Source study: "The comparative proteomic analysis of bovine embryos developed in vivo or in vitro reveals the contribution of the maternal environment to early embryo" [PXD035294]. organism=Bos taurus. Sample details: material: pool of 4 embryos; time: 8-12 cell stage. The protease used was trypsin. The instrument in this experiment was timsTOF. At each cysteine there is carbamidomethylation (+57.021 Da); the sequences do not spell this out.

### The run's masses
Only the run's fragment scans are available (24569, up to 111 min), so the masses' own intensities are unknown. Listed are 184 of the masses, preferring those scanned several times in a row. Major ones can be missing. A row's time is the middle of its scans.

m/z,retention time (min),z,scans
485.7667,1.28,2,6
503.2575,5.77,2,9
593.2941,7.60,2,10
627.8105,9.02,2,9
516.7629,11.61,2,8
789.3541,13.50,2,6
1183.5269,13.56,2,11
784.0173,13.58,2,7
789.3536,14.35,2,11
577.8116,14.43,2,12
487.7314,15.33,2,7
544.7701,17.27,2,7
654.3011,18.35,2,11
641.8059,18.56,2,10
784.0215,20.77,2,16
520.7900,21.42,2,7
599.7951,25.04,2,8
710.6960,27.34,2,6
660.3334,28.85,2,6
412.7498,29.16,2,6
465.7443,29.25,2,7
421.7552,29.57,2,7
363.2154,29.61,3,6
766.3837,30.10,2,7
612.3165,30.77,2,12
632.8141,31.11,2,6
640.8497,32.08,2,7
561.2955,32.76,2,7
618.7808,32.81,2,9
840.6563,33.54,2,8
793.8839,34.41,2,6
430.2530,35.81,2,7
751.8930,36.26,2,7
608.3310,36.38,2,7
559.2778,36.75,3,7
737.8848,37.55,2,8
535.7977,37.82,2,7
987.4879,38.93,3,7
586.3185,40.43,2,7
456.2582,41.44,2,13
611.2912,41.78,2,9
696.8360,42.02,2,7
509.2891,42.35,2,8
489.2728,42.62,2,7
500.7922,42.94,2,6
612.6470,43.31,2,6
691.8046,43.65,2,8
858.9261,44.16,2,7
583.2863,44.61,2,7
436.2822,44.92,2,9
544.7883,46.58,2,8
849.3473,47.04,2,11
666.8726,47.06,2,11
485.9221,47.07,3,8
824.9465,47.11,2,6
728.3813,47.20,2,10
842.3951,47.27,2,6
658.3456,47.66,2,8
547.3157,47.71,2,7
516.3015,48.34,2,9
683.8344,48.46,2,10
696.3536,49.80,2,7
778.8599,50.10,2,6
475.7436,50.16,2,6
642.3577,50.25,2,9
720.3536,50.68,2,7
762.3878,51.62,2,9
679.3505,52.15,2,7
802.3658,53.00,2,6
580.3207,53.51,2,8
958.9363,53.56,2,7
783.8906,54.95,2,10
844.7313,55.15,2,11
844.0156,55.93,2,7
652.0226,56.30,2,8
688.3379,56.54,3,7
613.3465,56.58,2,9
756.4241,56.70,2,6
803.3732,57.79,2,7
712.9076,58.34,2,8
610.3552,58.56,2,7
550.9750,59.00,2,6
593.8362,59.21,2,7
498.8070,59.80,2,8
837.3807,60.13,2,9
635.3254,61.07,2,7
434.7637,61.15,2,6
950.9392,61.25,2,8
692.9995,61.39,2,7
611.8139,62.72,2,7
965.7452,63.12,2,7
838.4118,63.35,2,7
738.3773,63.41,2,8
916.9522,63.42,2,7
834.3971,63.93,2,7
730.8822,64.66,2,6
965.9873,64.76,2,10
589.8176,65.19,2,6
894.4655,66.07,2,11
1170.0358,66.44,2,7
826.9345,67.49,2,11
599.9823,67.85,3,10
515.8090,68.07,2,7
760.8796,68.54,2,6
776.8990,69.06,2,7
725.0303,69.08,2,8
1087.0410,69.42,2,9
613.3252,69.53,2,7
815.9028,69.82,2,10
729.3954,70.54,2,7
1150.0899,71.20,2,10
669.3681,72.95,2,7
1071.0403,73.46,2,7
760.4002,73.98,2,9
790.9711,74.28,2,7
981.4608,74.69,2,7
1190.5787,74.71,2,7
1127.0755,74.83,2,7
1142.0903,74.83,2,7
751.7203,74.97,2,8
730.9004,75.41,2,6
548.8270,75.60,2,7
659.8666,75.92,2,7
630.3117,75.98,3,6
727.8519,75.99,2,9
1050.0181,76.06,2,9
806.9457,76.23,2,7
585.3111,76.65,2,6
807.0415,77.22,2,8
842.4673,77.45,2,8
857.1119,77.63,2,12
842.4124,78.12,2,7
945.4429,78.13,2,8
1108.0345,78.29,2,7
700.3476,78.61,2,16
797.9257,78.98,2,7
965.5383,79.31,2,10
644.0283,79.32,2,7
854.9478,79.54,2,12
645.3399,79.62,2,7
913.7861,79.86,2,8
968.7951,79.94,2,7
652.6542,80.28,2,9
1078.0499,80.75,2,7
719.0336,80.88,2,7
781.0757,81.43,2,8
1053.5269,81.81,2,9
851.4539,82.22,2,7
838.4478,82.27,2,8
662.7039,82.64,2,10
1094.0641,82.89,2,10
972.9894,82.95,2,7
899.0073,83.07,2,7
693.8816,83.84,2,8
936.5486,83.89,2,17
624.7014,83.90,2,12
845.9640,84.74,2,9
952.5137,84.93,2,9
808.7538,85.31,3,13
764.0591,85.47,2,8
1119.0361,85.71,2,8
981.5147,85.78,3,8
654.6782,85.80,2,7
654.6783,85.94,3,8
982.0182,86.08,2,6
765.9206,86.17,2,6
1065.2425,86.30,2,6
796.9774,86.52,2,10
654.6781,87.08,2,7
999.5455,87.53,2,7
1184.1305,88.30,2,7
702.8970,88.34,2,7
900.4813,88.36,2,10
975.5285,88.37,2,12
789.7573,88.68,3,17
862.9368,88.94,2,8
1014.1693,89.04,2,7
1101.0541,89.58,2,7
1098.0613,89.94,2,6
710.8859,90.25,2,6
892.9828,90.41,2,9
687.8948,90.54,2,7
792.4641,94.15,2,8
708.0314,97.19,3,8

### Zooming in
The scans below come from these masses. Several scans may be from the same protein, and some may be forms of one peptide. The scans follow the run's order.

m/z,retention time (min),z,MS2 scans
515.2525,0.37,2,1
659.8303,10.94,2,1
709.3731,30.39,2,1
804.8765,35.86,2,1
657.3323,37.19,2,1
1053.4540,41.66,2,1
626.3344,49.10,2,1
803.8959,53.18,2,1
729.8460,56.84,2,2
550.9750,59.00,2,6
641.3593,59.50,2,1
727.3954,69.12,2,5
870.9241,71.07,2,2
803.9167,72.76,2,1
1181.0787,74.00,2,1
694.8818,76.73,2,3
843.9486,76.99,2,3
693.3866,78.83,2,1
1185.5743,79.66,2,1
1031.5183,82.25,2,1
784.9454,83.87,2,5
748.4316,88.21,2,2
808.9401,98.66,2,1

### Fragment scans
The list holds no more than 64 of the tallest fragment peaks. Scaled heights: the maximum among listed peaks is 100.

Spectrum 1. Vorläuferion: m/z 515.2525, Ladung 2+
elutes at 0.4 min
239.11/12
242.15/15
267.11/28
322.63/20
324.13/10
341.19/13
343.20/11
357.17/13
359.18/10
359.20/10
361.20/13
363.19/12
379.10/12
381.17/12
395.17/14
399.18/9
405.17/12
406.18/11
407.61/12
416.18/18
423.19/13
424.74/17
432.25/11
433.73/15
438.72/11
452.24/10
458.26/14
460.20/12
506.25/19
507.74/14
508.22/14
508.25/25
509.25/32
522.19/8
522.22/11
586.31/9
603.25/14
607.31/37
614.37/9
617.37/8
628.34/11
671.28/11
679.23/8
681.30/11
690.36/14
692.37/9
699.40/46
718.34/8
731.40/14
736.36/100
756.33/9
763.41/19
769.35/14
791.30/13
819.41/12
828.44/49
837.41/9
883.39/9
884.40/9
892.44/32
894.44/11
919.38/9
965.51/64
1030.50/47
Ranked matches:
1. HELQVEM(ox)K, 0.99
From: Diaphanous related formin 1 (DIAPH1, A0ABI0NVG4)
Ion assignments:
* 423.19 = y3
* 763.41 = y6
* 892.44 = y7
* 267.11 = b2
* 508.25 = b4
* 607.31 = b5
* 736.36 = b6
* 883.39 = b7
* 405.17 = y3-H2O
* 458.26 = y4-CH4SO
* 586.31 = y5-CH4SO
* 699.40 = y6-CH4SO
* 828.44 = y7-CH4SO
* 718.34 = b6-H2O
* 239.11 = a2
* 506.25 = parent-H2O++
* 357.17 = internal QVE
* 884.40 = b7 13C

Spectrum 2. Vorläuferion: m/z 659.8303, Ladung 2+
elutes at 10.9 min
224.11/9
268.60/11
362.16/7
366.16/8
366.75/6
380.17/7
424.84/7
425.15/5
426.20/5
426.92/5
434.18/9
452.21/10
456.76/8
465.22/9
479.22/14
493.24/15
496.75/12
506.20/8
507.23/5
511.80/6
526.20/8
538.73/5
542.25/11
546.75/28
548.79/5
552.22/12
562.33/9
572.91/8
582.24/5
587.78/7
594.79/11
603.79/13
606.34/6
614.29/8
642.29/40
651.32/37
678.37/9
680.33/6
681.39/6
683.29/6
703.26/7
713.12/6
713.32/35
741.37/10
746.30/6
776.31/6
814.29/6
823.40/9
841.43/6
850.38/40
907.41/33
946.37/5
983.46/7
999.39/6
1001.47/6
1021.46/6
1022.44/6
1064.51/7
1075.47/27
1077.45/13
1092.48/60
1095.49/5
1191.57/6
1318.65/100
Ranked matches:
1. LIANGHAYCTAK, 0.99
From: Cysteine--tRNA ligase, mitochondrial (CARS2, Q2KIF8)
Ion assignments:
* 479.22 = y4
* 642.29 = y5
* 713.32 = y6
* 850.38 = y7
* 907.41 = y8
* 1021.46 = y9
* 1092.48 = y10
* 546.75 = y10++
* 606.34 = b6
* 1075.47 = y10-NH3
* 823.40 = b8-NH3
* 542.25 = b10-H2O++
* 651.32 = parent-NH3++
* 1318.65 = parent

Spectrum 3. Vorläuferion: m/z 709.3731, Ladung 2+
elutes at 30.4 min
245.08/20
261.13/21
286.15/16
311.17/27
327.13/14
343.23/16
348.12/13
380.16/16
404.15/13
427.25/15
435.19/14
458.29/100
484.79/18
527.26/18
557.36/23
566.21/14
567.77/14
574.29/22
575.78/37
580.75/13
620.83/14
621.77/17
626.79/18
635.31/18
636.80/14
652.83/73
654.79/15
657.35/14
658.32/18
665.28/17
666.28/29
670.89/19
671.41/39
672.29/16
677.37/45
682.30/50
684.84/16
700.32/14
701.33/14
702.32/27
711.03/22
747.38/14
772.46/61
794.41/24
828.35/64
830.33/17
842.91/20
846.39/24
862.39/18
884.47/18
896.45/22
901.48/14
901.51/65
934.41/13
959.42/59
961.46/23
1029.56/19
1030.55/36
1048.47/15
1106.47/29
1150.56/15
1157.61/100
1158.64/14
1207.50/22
Ranked matches:
1. IM(ox)QQETNVPTLK, 0.99
From: Nuclear FMR1 interacting protein 2 (NUFIP2, A0AAA9TDA2)
Ion assignments:
* 458.29 = y4
* 557.36 = y5
* 671.41 = y6
* 772.46 = y7
* 901.51 = y8
* 1029.56 = y9
* 1157.61 = y10
* 652.83 = y11++
* 261.13 = b2
* 343.23 = y3-H2O
* 884.47 = y8-NH3
* 620.83 = y11-CH4SO++
* 896.45 = b8-CH4SO
* 677.37 = parent-CH4SO++
* 311.17 = internal NVP

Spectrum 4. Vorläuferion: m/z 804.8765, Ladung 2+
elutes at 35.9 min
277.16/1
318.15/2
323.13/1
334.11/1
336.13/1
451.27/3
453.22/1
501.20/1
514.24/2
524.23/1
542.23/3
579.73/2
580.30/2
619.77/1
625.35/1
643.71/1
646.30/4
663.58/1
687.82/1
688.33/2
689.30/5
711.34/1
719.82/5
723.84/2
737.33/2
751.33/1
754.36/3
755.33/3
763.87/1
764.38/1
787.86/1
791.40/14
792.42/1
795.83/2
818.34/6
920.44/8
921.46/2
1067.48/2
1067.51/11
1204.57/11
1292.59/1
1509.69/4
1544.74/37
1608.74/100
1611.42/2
Ranked matches:
1. VAM(ox)SHFEPNEYIR, 0.99
From: Aconitate hydratase, mitochondrial (ACO2, P20004)
Ion assignments:
* 451.27 = y3
* 580.30 = y4
* 791.40 = y6
* 920.44 = y7
* 1067.51 = y8
* 1204.57 = y9
* 646.30 = y10++
* 719.82 = y11++
* 1509.69 = y12
* 755.33 = y12++
* 318.15 = b3
* 542.23 = b5
* 689.30 = b6
* 818.34 = b7
* 579.73 = b10++
* 687.82 = y11-CH4SO++
* 524.23 = b5-H2O
* 514.24 = a5
* 1608.74 = parent
* 688.33 = y11-CH4SO++ 13C

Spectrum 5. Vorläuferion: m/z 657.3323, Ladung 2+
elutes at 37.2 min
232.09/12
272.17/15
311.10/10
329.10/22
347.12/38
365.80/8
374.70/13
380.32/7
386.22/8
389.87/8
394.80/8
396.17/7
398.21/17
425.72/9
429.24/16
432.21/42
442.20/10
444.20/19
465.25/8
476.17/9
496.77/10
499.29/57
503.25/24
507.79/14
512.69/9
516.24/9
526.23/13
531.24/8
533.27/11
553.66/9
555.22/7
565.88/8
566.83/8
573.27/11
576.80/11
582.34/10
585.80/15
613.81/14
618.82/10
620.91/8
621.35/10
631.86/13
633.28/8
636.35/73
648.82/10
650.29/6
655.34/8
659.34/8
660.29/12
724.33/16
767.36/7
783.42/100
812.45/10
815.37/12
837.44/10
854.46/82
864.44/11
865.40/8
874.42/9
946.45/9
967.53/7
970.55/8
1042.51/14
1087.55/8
Ranked matches:
1. SGSDIAFHLNPR, 0.99
From: Galectin-9 (LGALS9, Q3MHZ8)
Ion assignments:
* 272.17 = y2
* 386.22 = y3
* 499.29 = y4
* 636.35 = y5
* 783.42 = y6
* 854.46 = y7
* 967.53 = y8
* 613.81 = y11++
* 232.09 = b3
* 347.12 = b4
* 531.24 = b6
* 815.37 = b8
* 1042.51 = b10
* 837.44 = y7-NH3
* 533.27 = y9-NH3++
* 576.80 = y10-NH3++
* 329.10 = b4-H2O
* 442.20 = b5-H2O
* 660.29 = b7-H2O
* 503.25 = a6
* 648.82 = parent-NH3++
* 398.21 = internal FHL

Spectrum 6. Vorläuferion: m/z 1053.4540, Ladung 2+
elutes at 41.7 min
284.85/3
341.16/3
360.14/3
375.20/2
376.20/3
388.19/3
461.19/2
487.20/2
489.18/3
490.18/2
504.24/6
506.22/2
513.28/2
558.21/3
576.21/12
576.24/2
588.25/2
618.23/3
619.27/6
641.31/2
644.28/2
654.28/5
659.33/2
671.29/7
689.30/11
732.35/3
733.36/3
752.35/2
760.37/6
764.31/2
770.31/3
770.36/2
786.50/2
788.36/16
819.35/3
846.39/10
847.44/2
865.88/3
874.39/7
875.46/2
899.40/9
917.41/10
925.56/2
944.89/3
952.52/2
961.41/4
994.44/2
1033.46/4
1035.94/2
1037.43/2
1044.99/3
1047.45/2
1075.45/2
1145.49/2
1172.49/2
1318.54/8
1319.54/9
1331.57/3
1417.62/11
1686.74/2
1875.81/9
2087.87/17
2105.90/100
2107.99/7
Ranked matches:
1. TEEESLVENNDNIDEEAR, 0.99
From: Nuclear autoantigenic sperm protein (NASP, Q2T9P4)
Ion assignments:
* 375.20 = y3
* 504.24 = y4
* 619.27 = y5
* 732.35 = y6
* 846.39 = y7
* 961.41 = y8
* 1075.45 = y9
* 1318.54 = y11
* 1417.62 = y12
* 1875.81 = y16
* 360.14 = b3
* 489.18 = b4
* 576.21 = b5
* 689.30 = b6
* 788.36 = b7
* 917.41 = b8
* 1145.49 = b10
* 1172.49 = y10-NH3
* 558.21 = b5-H2O
* 671.29 = b6-H2O
* 770.36 = b7-H2O
* 899.40 = b8-H2O
* 461.19 = a4
* 760.37 = a7
* 2105.90 = parent
* 1319.54 = y11 13C

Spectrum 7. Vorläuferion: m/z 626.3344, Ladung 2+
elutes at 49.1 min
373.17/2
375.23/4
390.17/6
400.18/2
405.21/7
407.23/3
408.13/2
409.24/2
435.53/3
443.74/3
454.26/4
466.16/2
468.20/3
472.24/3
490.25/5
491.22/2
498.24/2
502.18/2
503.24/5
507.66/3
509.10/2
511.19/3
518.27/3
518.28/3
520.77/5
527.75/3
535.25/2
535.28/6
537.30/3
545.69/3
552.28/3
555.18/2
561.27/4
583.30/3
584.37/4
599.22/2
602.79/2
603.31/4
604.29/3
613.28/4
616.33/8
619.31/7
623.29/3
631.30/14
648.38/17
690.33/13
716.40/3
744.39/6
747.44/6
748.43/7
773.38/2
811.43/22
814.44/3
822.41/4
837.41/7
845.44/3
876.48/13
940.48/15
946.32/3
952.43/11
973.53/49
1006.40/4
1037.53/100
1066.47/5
Ranked matches:
1. LTPEYLQLM(ox)K, 0.99
From: Erlin-2 (ERLIN2, Q1RMU4)
Ion assignments:
* 407.23 = y3
* 535.28 = y4
* 648.38 = y5
* 811.43 = y6
* 940.48 = y7
* 1037.53 = y8
* 604.29 = b5
* 845.44 = b7
* 518.27 = y4-NH3
* 584.37 = y5-CH4SO
* 747.44 = y6-CH4SO
* 973.53 = y8-CH4SO
* 561.27 = y9-NH3++
* 405.21 = internal YLQ
* 503.24 = internal PEYL
* 631.30 = internal PEYLQ
* 744.39 = internal PEYLQL

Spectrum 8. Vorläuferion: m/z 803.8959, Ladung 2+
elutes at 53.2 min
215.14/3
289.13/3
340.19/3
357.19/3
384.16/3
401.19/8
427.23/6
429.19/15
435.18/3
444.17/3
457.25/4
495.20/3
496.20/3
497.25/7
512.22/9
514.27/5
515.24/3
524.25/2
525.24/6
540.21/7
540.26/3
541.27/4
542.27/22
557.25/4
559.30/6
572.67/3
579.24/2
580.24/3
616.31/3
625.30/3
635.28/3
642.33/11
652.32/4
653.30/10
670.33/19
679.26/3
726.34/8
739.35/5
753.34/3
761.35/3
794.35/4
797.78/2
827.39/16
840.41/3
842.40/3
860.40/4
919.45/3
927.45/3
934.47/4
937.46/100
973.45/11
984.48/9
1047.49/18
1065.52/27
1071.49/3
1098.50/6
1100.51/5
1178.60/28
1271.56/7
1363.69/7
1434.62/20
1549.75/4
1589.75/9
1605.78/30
Ranked matches:
1. GQGWLQPTGYDTGVK, 0.90
From: Cysteine--tRNA ligase, mitochondrial (CARS2, Q2KIF8)
Ion assignments:
* 739.35 = y7
* 840.41 = y8
* 937.46 = y9
* 1065.52 = y10
* 1178.60 = y11
* 1549.75 = y14
* 429.19 = b4
* 542.27 = b5
* 670.33 = b6
* 919.45 = y9-H2O
* 1047.49 = y10-H2O
* 524.25 = b5-H2O
* 525.24 = b5-NH3
* 652.32 = b6-H2O
* 653.30 = b6-NH3
* 1071.49 = b10-NH3
* 401.19 = a4
* 514.27 = a5
* 642.33 = a6
* 357.19 = internal GWL
Likely co-fragmented peptide: VAYGDDGVTWTEYK [z=2] - y4 540.26, y5 726.34, y6 827.39, y9 1098.50

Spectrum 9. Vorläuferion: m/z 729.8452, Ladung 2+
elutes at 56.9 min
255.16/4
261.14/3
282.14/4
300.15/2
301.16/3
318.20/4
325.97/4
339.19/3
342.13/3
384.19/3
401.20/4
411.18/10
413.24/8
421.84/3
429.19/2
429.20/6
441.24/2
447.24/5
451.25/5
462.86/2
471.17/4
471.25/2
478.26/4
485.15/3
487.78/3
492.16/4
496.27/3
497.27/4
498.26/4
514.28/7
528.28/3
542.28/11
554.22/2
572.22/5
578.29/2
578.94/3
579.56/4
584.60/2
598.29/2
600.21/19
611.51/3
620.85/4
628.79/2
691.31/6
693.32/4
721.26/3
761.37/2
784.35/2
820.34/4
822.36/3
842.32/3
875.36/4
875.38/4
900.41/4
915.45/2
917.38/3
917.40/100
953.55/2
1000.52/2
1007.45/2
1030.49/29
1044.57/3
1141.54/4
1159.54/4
Ranked matches: unidentified

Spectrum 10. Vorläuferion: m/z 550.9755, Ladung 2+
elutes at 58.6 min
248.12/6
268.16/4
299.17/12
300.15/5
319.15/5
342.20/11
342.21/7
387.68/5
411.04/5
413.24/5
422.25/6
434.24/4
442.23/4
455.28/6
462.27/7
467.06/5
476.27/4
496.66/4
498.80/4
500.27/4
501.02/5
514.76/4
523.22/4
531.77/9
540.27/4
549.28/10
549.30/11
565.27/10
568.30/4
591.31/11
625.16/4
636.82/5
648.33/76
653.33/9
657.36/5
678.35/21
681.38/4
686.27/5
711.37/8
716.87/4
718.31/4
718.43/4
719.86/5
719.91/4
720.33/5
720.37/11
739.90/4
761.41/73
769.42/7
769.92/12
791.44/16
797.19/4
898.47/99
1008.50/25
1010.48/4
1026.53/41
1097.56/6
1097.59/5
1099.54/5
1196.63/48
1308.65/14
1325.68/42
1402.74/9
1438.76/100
Ranked matches: unknown

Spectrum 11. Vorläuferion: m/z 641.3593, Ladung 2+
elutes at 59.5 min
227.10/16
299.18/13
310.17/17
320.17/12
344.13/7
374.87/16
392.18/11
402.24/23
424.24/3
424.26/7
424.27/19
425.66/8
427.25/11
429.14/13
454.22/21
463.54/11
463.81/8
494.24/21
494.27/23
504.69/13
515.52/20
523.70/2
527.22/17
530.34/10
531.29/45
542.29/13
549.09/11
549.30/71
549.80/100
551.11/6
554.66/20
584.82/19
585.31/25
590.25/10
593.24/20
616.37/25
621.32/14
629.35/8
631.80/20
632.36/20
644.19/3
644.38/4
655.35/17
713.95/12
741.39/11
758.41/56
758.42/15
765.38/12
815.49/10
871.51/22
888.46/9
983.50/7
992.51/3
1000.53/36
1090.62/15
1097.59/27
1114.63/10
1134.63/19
Ranked matches:
1. IAPELNIELNR, 0.99
From: Crystallin beta-gamma domain containing 3 (CRYBG3, G3MZ11)
Ion assignments:
* 402.24 = y3
* 531.29 = y4
* 644.38 = y5
* 758.42 = y6
* 871.51 = y7
* 1000.53 = y8
* 1097.59 = y9
* 549.30 = y9++
* 584.82 = y10++
* 741.39 = y6-NH3
* 427.25 = y7-H2O++
* 983.50 = y8-NH3
* 621.32 = b6-NH3
* 632.36 = parent-H2O++

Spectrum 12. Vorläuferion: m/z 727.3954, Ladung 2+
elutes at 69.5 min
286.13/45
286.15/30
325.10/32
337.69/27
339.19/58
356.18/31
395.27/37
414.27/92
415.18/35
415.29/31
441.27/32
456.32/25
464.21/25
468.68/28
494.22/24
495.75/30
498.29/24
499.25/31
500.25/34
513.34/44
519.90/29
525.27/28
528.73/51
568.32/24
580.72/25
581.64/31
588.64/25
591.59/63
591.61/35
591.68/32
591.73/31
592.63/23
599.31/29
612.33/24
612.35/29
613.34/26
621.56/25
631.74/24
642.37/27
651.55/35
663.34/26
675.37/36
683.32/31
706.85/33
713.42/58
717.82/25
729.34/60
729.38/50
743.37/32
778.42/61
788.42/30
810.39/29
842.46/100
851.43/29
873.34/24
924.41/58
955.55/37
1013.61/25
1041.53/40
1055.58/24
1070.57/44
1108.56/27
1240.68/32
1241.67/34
Ranked matches:
1. NVGLDIEAEVPAVK, 0.99
From: T-complex protein 1 subunit theta (CCT8, Q3ZCI9)
Ion assignments:
* 414.27 = y4
* 513.34 = y5
* 642.37 = y6
* 713.42 = y7
* 842.46 = y8
* 955.55 = y9
* 1070.57 = y10
* 1240.68 = y12
* 499.25 = b5
* 612.33 = b6
* 924.41 = b9-NH3

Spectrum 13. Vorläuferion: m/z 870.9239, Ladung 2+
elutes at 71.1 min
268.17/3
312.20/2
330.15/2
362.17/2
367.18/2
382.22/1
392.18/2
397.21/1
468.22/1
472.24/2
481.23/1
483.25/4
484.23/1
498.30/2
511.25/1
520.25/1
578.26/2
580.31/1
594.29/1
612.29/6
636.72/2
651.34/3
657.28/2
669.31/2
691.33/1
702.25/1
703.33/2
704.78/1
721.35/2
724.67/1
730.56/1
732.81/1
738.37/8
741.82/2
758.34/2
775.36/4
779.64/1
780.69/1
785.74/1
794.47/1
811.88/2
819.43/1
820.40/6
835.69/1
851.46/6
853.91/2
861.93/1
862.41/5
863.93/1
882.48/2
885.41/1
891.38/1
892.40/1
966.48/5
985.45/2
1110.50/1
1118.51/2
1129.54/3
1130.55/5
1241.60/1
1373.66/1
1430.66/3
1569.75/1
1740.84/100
Ranked matches:
1. TPLGNEYDLSALYER, 0.99
From: Wee1-like protein kinase (WEE2, A0AAA9TMY2)
Ion assignments:
* 580.31 = y4
* 651.34 = y5
* 738.37 = y6
* 851.46 = y7
* 966.48 = y8
* 1129.54 = y9
* 820.40 = y14++
* 312.20 = b3
* 483.25 = b5
* 612.29 = b6
* 775.36 = b7
* 721.35 = y6-NH3
* 811.88 = y14-NH3++
* 594.29 = b6-H2O
* 758.34 = b7-NH3
* 985.45 = b9-H2O
* 861.93 = parent-H2O++
* 862.41 = parent-NH3++
* 1740.84 = parent
* 268.17 = internal PLG
* 511.25 = internal PLGNE

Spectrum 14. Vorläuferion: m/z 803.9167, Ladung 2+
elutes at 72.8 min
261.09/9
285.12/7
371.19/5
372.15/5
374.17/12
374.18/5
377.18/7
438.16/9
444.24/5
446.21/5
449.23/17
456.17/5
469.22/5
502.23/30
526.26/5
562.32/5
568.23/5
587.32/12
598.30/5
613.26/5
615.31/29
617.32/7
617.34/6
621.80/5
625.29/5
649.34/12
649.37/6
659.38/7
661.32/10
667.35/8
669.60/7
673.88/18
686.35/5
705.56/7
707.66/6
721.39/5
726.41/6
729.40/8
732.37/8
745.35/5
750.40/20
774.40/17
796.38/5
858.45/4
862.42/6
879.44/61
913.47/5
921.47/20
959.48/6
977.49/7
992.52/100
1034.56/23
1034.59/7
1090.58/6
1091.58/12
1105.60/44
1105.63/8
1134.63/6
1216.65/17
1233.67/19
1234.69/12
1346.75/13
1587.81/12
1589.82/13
Ranked matches:
1. MEIQLLETSLSTNK, 0.99
From: Angiopoietin 4 (ANGPT4, F6R6V3)
Ion assignments:
* 449.23 = y4
* 562.32 = y5
* 649.34 = y6
* 750.40 = y7
* 879.44 = y8
* 992.52 = y9
* 1105.60 = y10
* 1233.67 = y11
* 617.34 = y11++
* 1346.75 = y12
* 673.88 = y12++
* 261.09 = b2
* 374.17 = b3
* 502.23 = b4
* 615.31 = b5
* 732.37 = y7-H2O
* 862.42 = y8-NH3
* 1216.65 = y11-NH3
* 729.40 = y13-H2O++
* 598.30 = b5-NH3
* 587.32 = a5
* 371.19 = internal EIQ

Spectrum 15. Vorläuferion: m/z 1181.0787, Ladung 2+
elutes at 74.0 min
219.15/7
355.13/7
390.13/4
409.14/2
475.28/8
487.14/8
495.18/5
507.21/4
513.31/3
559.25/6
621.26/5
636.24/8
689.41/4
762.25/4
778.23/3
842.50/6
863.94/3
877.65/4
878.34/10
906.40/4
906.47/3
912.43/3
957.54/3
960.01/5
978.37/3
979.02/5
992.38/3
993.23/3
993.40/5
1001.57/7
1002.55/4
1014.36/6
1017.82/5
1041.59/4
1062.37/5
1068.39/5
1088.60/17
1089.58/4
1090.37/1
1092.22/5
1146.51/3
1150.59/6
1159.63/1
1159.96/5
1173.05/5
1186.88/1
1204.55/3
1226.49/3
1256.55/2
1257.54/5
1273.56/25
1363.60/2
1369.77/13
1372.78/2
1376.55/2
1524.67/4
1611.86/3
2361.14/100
Ranked matches:
1. DYEVENQNPLASPTNTLLGSAK, 0.90
From: Nuclear FMR1 interacting protein 2 (NUFIP2, A0AAA9TDA2)
Ion assignments:
* 475.28 = y5
* 689.41 = y7
* 1001.57 = y10
* 1088.60 = y11
* 1159.63 = y12
* 1369.77 = y14
* 1611.86 = y16
* 507.21 = b4
* 636.24 = b5
* 878.34 = b7
* 992.38 = b8
* 1273.56 = b11
* 390.13 = b3-H2O
* 1256.55 = b11-NH3
* 2361.14 = parent

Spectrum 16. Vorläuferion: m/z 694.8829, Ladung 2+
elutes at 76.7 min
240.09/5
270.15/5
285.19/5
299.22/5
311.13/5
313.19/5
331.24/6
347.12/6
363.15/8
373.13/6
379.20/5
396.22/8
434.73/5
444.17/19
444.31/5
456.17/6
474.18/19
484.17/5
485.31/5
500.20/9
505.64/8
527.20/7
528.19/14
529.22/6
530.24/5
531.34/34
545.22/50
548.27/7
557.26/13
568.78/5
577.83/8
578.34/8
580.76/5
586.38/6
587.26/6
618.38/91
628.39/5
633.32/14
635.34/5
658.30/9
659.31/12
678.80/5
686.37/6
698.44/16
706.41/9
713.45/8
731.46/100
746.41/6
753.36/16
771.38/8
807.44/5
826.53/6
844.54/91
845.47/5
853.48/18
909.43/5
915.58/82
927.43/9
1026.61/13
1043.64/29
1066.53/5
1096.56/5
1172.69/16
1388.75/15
Ranked matches:
1. TDEQALLSSILAK, 0.99
From: Ragulator complex protein LAMTOR1 (LAMTOR1, Q3T0D8)
Ion assignments:
* 331.24 = y3
* 444.31 = y4
* 531.34 = y5
* 618.38 = y6
* 731.46 = y7
* 844.54 = y8
* 915.58 = y9
* 1043.64 = y10
* 1172.69 = y11
* 474.18 = b4
* 545.22 = b5
* 658.30 = b6
* 771.38 = b7
* 713.45 = y7-H2O
* 826.53 = y8-H2O
* 1026.61 = y10-NH3
* 577.83 = y11-H2O++
* 578.34 = y11-NH3++
* 635.34 = y12-H2O++
* 456.17 = b4-H2O
* 527.20 = b5-H2O
* 528.19 = b5-NH3
* 753.36 = b7-H2O
* 927.43 = b9-H2O
* 686.37 = parent-NH3++
* 1388.75 = parent
* 313.19 = internal QAL
* 373.13 = internal DEQ
* 444.17 = internal DEQA

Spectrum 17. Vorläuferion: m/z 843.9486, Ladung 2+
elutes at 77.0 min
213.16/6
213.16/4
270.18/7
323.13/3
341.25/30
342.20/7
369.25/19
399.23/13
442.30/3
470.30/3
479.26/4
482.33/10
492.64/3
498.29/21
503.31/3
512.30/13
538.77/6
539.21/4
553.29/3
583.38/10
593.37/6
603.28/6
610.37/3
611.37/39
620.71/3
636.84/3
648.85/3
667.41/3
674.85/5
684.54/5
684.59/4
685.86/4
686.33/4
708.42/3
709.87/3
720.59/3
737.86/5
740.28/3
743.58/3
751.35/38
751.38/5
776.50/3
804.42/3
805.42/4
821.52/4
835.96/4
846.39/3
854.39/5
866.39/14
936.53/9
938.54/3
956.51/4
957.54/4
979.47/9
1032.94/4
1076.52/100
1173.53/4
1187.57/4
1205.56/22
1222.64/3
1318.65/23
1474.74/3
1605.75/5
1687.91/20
Ranked matches:
1. VIGVLEPLDPENYTK, 0.99
From: Elongation factor G, mitochondrial (GFM1, A0AAA9TGR1)
Ion assignments:
* 751.35 = y6
* 866.39 = y7
* 979.47 = y8
* 1076.52 = y9
* 538.77 = y9++
* 1205.56 = y10
* 603.28 = y10++
* 1318.65 = y11
* 1474.74 = y13
* 737.86 = y13++
* 213.16 = b2
* 270.18 = b3
* 369.25 = b4
* 482.33 = b5
* 611.37 = b6
* 708.42 = b7
* 821.52 = b8
* 936.53 = b9
* 1187.57 = y10-H2O
* 593.37 = b6-H2O
* 341.25 = a4
* 583.38 = a6
* 342.20 = internal VLE

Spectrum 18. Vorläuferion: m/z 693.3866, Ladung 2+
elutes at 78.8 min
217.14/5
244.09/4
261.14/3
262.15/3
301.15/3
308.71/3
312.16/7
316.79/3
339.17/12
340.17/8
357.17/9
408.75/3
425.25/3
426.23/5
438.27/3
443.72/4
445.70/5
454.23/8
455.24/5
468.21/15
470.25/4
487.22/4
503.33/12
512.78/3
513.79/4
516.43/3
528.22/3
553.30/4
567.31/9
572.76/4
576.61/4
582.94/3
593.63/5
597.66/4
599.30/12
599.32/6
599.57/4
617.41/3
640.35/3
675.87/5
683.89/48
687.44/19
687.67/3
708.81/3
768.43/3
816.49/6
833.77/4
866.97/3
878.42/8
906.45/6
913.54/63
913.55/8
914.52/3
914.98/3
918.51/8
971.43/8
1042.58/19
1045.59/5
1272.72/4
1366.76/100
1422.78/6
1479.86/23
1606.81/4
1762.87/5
Ranked matches: no reliable match

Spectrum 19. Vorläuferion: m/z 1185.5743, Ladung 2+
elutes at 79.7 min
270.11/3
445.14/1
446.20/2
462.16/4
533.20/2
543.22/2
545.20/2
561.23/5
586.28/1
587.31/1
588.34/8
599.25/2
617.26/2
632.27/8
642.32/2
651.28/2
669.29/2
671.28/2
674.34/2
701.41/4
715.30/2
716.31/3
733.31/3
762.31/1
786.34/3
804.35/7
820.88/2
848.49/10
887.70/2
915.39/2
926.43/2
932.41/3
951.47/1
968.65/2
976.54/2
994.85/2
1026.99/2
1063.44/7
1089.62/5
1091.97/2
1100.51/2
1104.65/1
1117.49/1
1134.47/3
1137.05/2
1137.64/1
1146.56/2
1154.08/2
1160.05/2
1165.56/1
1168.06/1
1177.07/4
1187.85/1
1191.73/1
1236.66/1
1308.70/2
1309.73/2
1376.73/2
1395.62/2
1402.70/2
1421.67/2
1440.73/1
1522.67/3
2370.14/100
Ranked matches:
1. VAM(ox)QDATAQMAM(ox)LQFISSGLPK, 0.98
From: Aconitate hydratase, mitochondrial (ACO2, P20004)
Ion assignments:
* 588.34 = y6
* 701.41 = y7
* 848.49 = y8
* 976.54 = y9
* 1089.62 = y10
* 1236.66 = y11
* 1026.99 = y19++
* 1100.51 = y20++
* 446.20 = b4
* 561.23 = b5
* 632.27 = b6
* 733.31 = b7
* 804.35 = b8
* 932.41 = b9
* 1063.44 = b10
* 1134.47 = b11
* 1522.67 = b14
* 543.22 = b5-H2O
* 715.30 = b7-H2O
* 786.34 = b8-H2O
* 915.39 = b9-NH3
* 1177.07 = parent-NH3++
* 2370.14 = parent
* 462.16 = internal AM(ox)QD

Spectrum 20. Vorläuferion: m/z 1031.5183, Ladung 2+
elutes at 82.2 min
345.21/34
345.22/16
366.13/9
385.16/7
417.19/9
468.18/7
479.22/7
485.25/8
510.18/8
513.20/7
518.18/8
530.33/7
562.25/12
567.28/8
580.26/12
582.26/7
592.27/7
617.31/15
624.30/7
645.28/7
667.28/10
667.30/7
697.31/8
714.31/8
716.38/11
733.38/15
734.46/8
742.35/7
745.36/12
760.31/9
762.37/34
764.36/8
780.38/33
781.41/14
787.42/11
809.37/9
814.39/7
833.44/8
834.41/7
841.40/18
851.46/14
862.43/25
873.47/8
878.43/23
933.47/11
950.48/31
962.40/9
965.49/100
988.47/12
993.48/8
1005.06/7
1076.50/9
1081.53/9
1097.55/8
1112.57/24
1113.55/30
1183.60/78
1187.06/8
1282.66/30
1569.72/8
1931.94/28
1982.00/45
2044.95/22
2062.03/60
Ranked matches:
1. YSDLTSLVAFPSSSVYPTK, 0.99
From: DNA replication licensing factor MCM3 (MCM3, A4FUD9)
Ion assignments:
* 345.21 = y3
* 781.41 = y7
* 965.49 = y9
* 1112.57 = y10
* 1183.60 = y11
* 1282.66 = y12
* 366.13 = b3
* 479.22 = b4
* 580.26 = b5
* 667.30 = b6
* 780.38 = b7
* 950.48 = b9
* 1097.55 = b10
* 733.38 = y14-NH3++
* 562.25 = b5-H2O
* 762.37 = b7-H2O
* 2062.03 = parent

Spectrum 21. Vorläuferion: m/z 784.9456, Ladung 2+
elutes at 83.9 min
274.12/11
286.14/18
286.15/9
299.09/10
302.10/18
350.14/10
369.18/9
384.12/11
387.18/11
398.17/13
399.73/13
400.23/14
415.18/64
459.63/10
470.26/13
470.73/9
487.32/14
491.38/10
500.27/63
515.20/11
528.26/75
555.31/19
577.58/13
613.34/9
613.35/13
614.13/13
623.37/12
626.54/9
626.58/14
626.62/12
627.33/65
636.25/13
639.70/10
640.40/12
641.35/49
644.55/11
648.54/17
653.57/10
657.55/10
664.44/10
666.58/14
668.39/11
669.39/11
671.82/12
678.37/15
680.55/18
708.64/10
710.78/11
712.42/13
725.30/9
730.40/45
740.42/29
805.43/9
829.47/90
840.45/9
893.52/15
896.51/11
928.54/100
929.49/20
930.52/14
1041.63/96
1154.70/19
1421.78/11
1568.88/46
Ranked matches:
1. IGDEIIVVNELLNK, 0.99
From: SKA complex subunit 1 (SKA1, Q0V7M7)
Ion assignments:
* 487.32 = y4
* 730.40 = y6
* 829.47 = y7
* 928.54 = y8
* 1041.63 = y9
* 1154.70 = y10
* 286.14 = b3
* 415.18 = b4
* 528.26 = b5
* 641.35 = b6
* 740.42 = b7
* 500.27 = a5
* 613.35 = a6
* 712.42 = a7
* 1568.88 = parent
* 302.10 = internal GDE

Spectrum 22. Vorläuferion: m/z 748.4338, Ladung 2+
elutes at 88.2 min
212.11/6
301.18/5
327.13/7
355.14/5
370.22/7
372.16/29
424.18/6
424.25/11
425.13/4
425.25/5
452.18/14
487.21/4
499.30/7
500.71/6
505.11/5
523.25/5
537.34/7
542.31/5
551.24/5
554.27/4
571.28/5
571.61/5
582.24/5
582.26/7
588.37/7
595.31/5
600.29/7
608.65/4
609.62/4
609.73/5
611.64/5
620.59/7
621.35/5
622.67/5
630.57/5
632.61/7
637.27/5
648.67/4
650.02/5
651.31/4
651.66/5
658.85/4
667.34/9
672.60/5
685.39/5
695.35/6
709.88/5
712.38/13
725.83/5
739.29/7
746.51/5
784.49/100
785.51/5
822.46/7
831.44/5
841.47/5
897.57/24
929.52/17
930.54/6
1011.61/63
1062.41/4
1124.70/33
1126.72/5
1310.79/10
Ranked matches:
1. GQWINLPVLNLTK, 0.99
From: Aladin (AAAS, Q0VC02)
Ion assignments:
* 588.37 = y5
* 784.49 = y7
* 897.57 = y8
* 1011.61 = y9
* 1124.70 = y10
* 1310.79 = y11
* 372.16 = b3
* 712.38 = b6
* 355.14 = b3-NH3
* 582.26 = b5-NH3
* 695.35 = b6-NH3
* 424.25 = internal NLPV
* 537.34 = internal PVLNL

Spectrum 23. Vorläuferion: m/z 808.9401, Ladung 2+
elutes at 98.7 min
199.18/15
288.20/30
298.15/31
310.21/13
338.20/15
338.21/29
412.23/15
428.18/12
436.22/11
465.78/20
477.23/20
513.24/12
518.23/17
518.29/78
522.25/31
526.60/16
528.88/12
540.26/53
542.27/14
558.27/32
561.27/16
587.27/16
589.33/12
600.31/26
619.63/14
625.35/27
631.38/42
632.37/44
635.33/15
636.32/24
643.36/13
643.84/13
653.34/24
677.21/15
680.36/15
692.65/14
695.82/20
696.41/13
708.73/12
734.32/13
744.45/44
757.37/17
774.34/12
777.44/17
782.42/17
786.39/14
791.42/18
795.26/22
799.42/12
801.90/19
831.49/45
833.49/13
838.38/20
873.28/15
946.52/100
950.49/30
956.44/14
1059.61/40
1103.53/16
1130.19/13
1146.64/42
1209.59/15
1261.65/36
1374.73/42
Ranked matches:
1. ELLDSIDSLLTELR, 0.99
From: Nucleotide exchange factor SIL1 (SIL1, Q32KV6)
Ion assignments:
* 288.20 = y2
* 518.29 = y4
* 631.38 = y5
* 744.45 = y6
* 831.49 = y7
* 946.52 = y8
* 1059.61 = y9
* 1146.64 = y10
* 1261.65 = y11
* 1374.73 = y12
* 558.27 = b5
* 786.39 = b7
* 338.21 = b3-H2O
* 540.26 = b5-H2O
* 653.34 = b6-H2O

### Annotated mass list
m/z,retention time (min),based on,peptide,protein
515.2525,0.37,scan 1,HELQVEM(ox)K,DIAPH1
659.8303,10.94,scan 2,LIANGHAYCTAK,CARS2
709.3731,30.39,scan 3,IM(ox)QQETNVPTLK,NUFIP2
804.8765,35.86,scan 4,VAM(ox)SHFEPNEYIR,ACO2
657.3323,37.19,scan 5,SGSDIAFHLNPR,LGALS9
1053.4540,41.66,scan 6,TEEESLVENNDNIDEEAR,NASP
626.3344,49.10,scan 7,LTPEYLQLM(ox)K,ERLIN2
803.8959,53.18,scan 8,GQGWLQPTGYDTGVK,CARS2
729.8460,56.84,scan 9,not assigned,-
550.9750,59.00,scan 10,not assigned,-
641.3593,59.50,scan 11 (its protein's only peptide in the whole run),IAPELNIELNR,CRYBG3 (rests on one peptide)
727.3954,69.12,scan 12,NVGLDIEAEVPAVK,CCT8
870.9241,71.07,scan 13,TPLGNEYDLSALYER,WEE2
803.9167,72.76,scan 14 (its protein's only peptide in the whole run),MEIQLLETSLSTNK,ANGPT4 (rests on one peptide)
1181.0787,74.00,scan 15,DYEVENQNPLASPTNTLLGSAK,NUFIP2
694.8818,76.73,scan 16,TDEQALLSSILAK,LAMTOR1
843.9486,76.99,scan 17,VIGVLEPLDPENYTK,GFM1
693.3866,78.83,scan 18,not assigned,-
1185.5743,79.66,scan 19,VAM(ox)QDATAQMAM(ox)LQFISSGLPK,ACO2
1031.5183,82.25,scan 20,YSDLTSLVAFPSSSVYPTK,MCM3
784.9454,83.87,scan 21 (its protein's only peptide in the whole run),IGDEIIVVNELLNK,SKA1 (rests on one peptide)
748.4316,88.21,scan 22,GQWINLPVLNLTK,AAAS
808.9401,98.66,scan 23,ELLDSIDSLLTELR,SIL1

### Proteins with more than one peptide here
- Scans 2 and 8: 2 peptides of Cysteine--tRNA ligase, mitochondrial (CARS2, Q2KIF8). These scans cover residues 31-45 and 171-182 of its 555 residues.
- Scans 3 and 15: 2 peptides of Nuclear FMR1 interacting protein 2 (NUFIP2, A0AAA9TDA2). These scans cover residues 246-257 and 620-641 of its 697 residues.
- Scans 4 and 19: 2 peptides of Aconitate hydratase, mitochondrial (ACO2, P20004). These scans cover residues 32-44 and 96-117 of its 780 residues.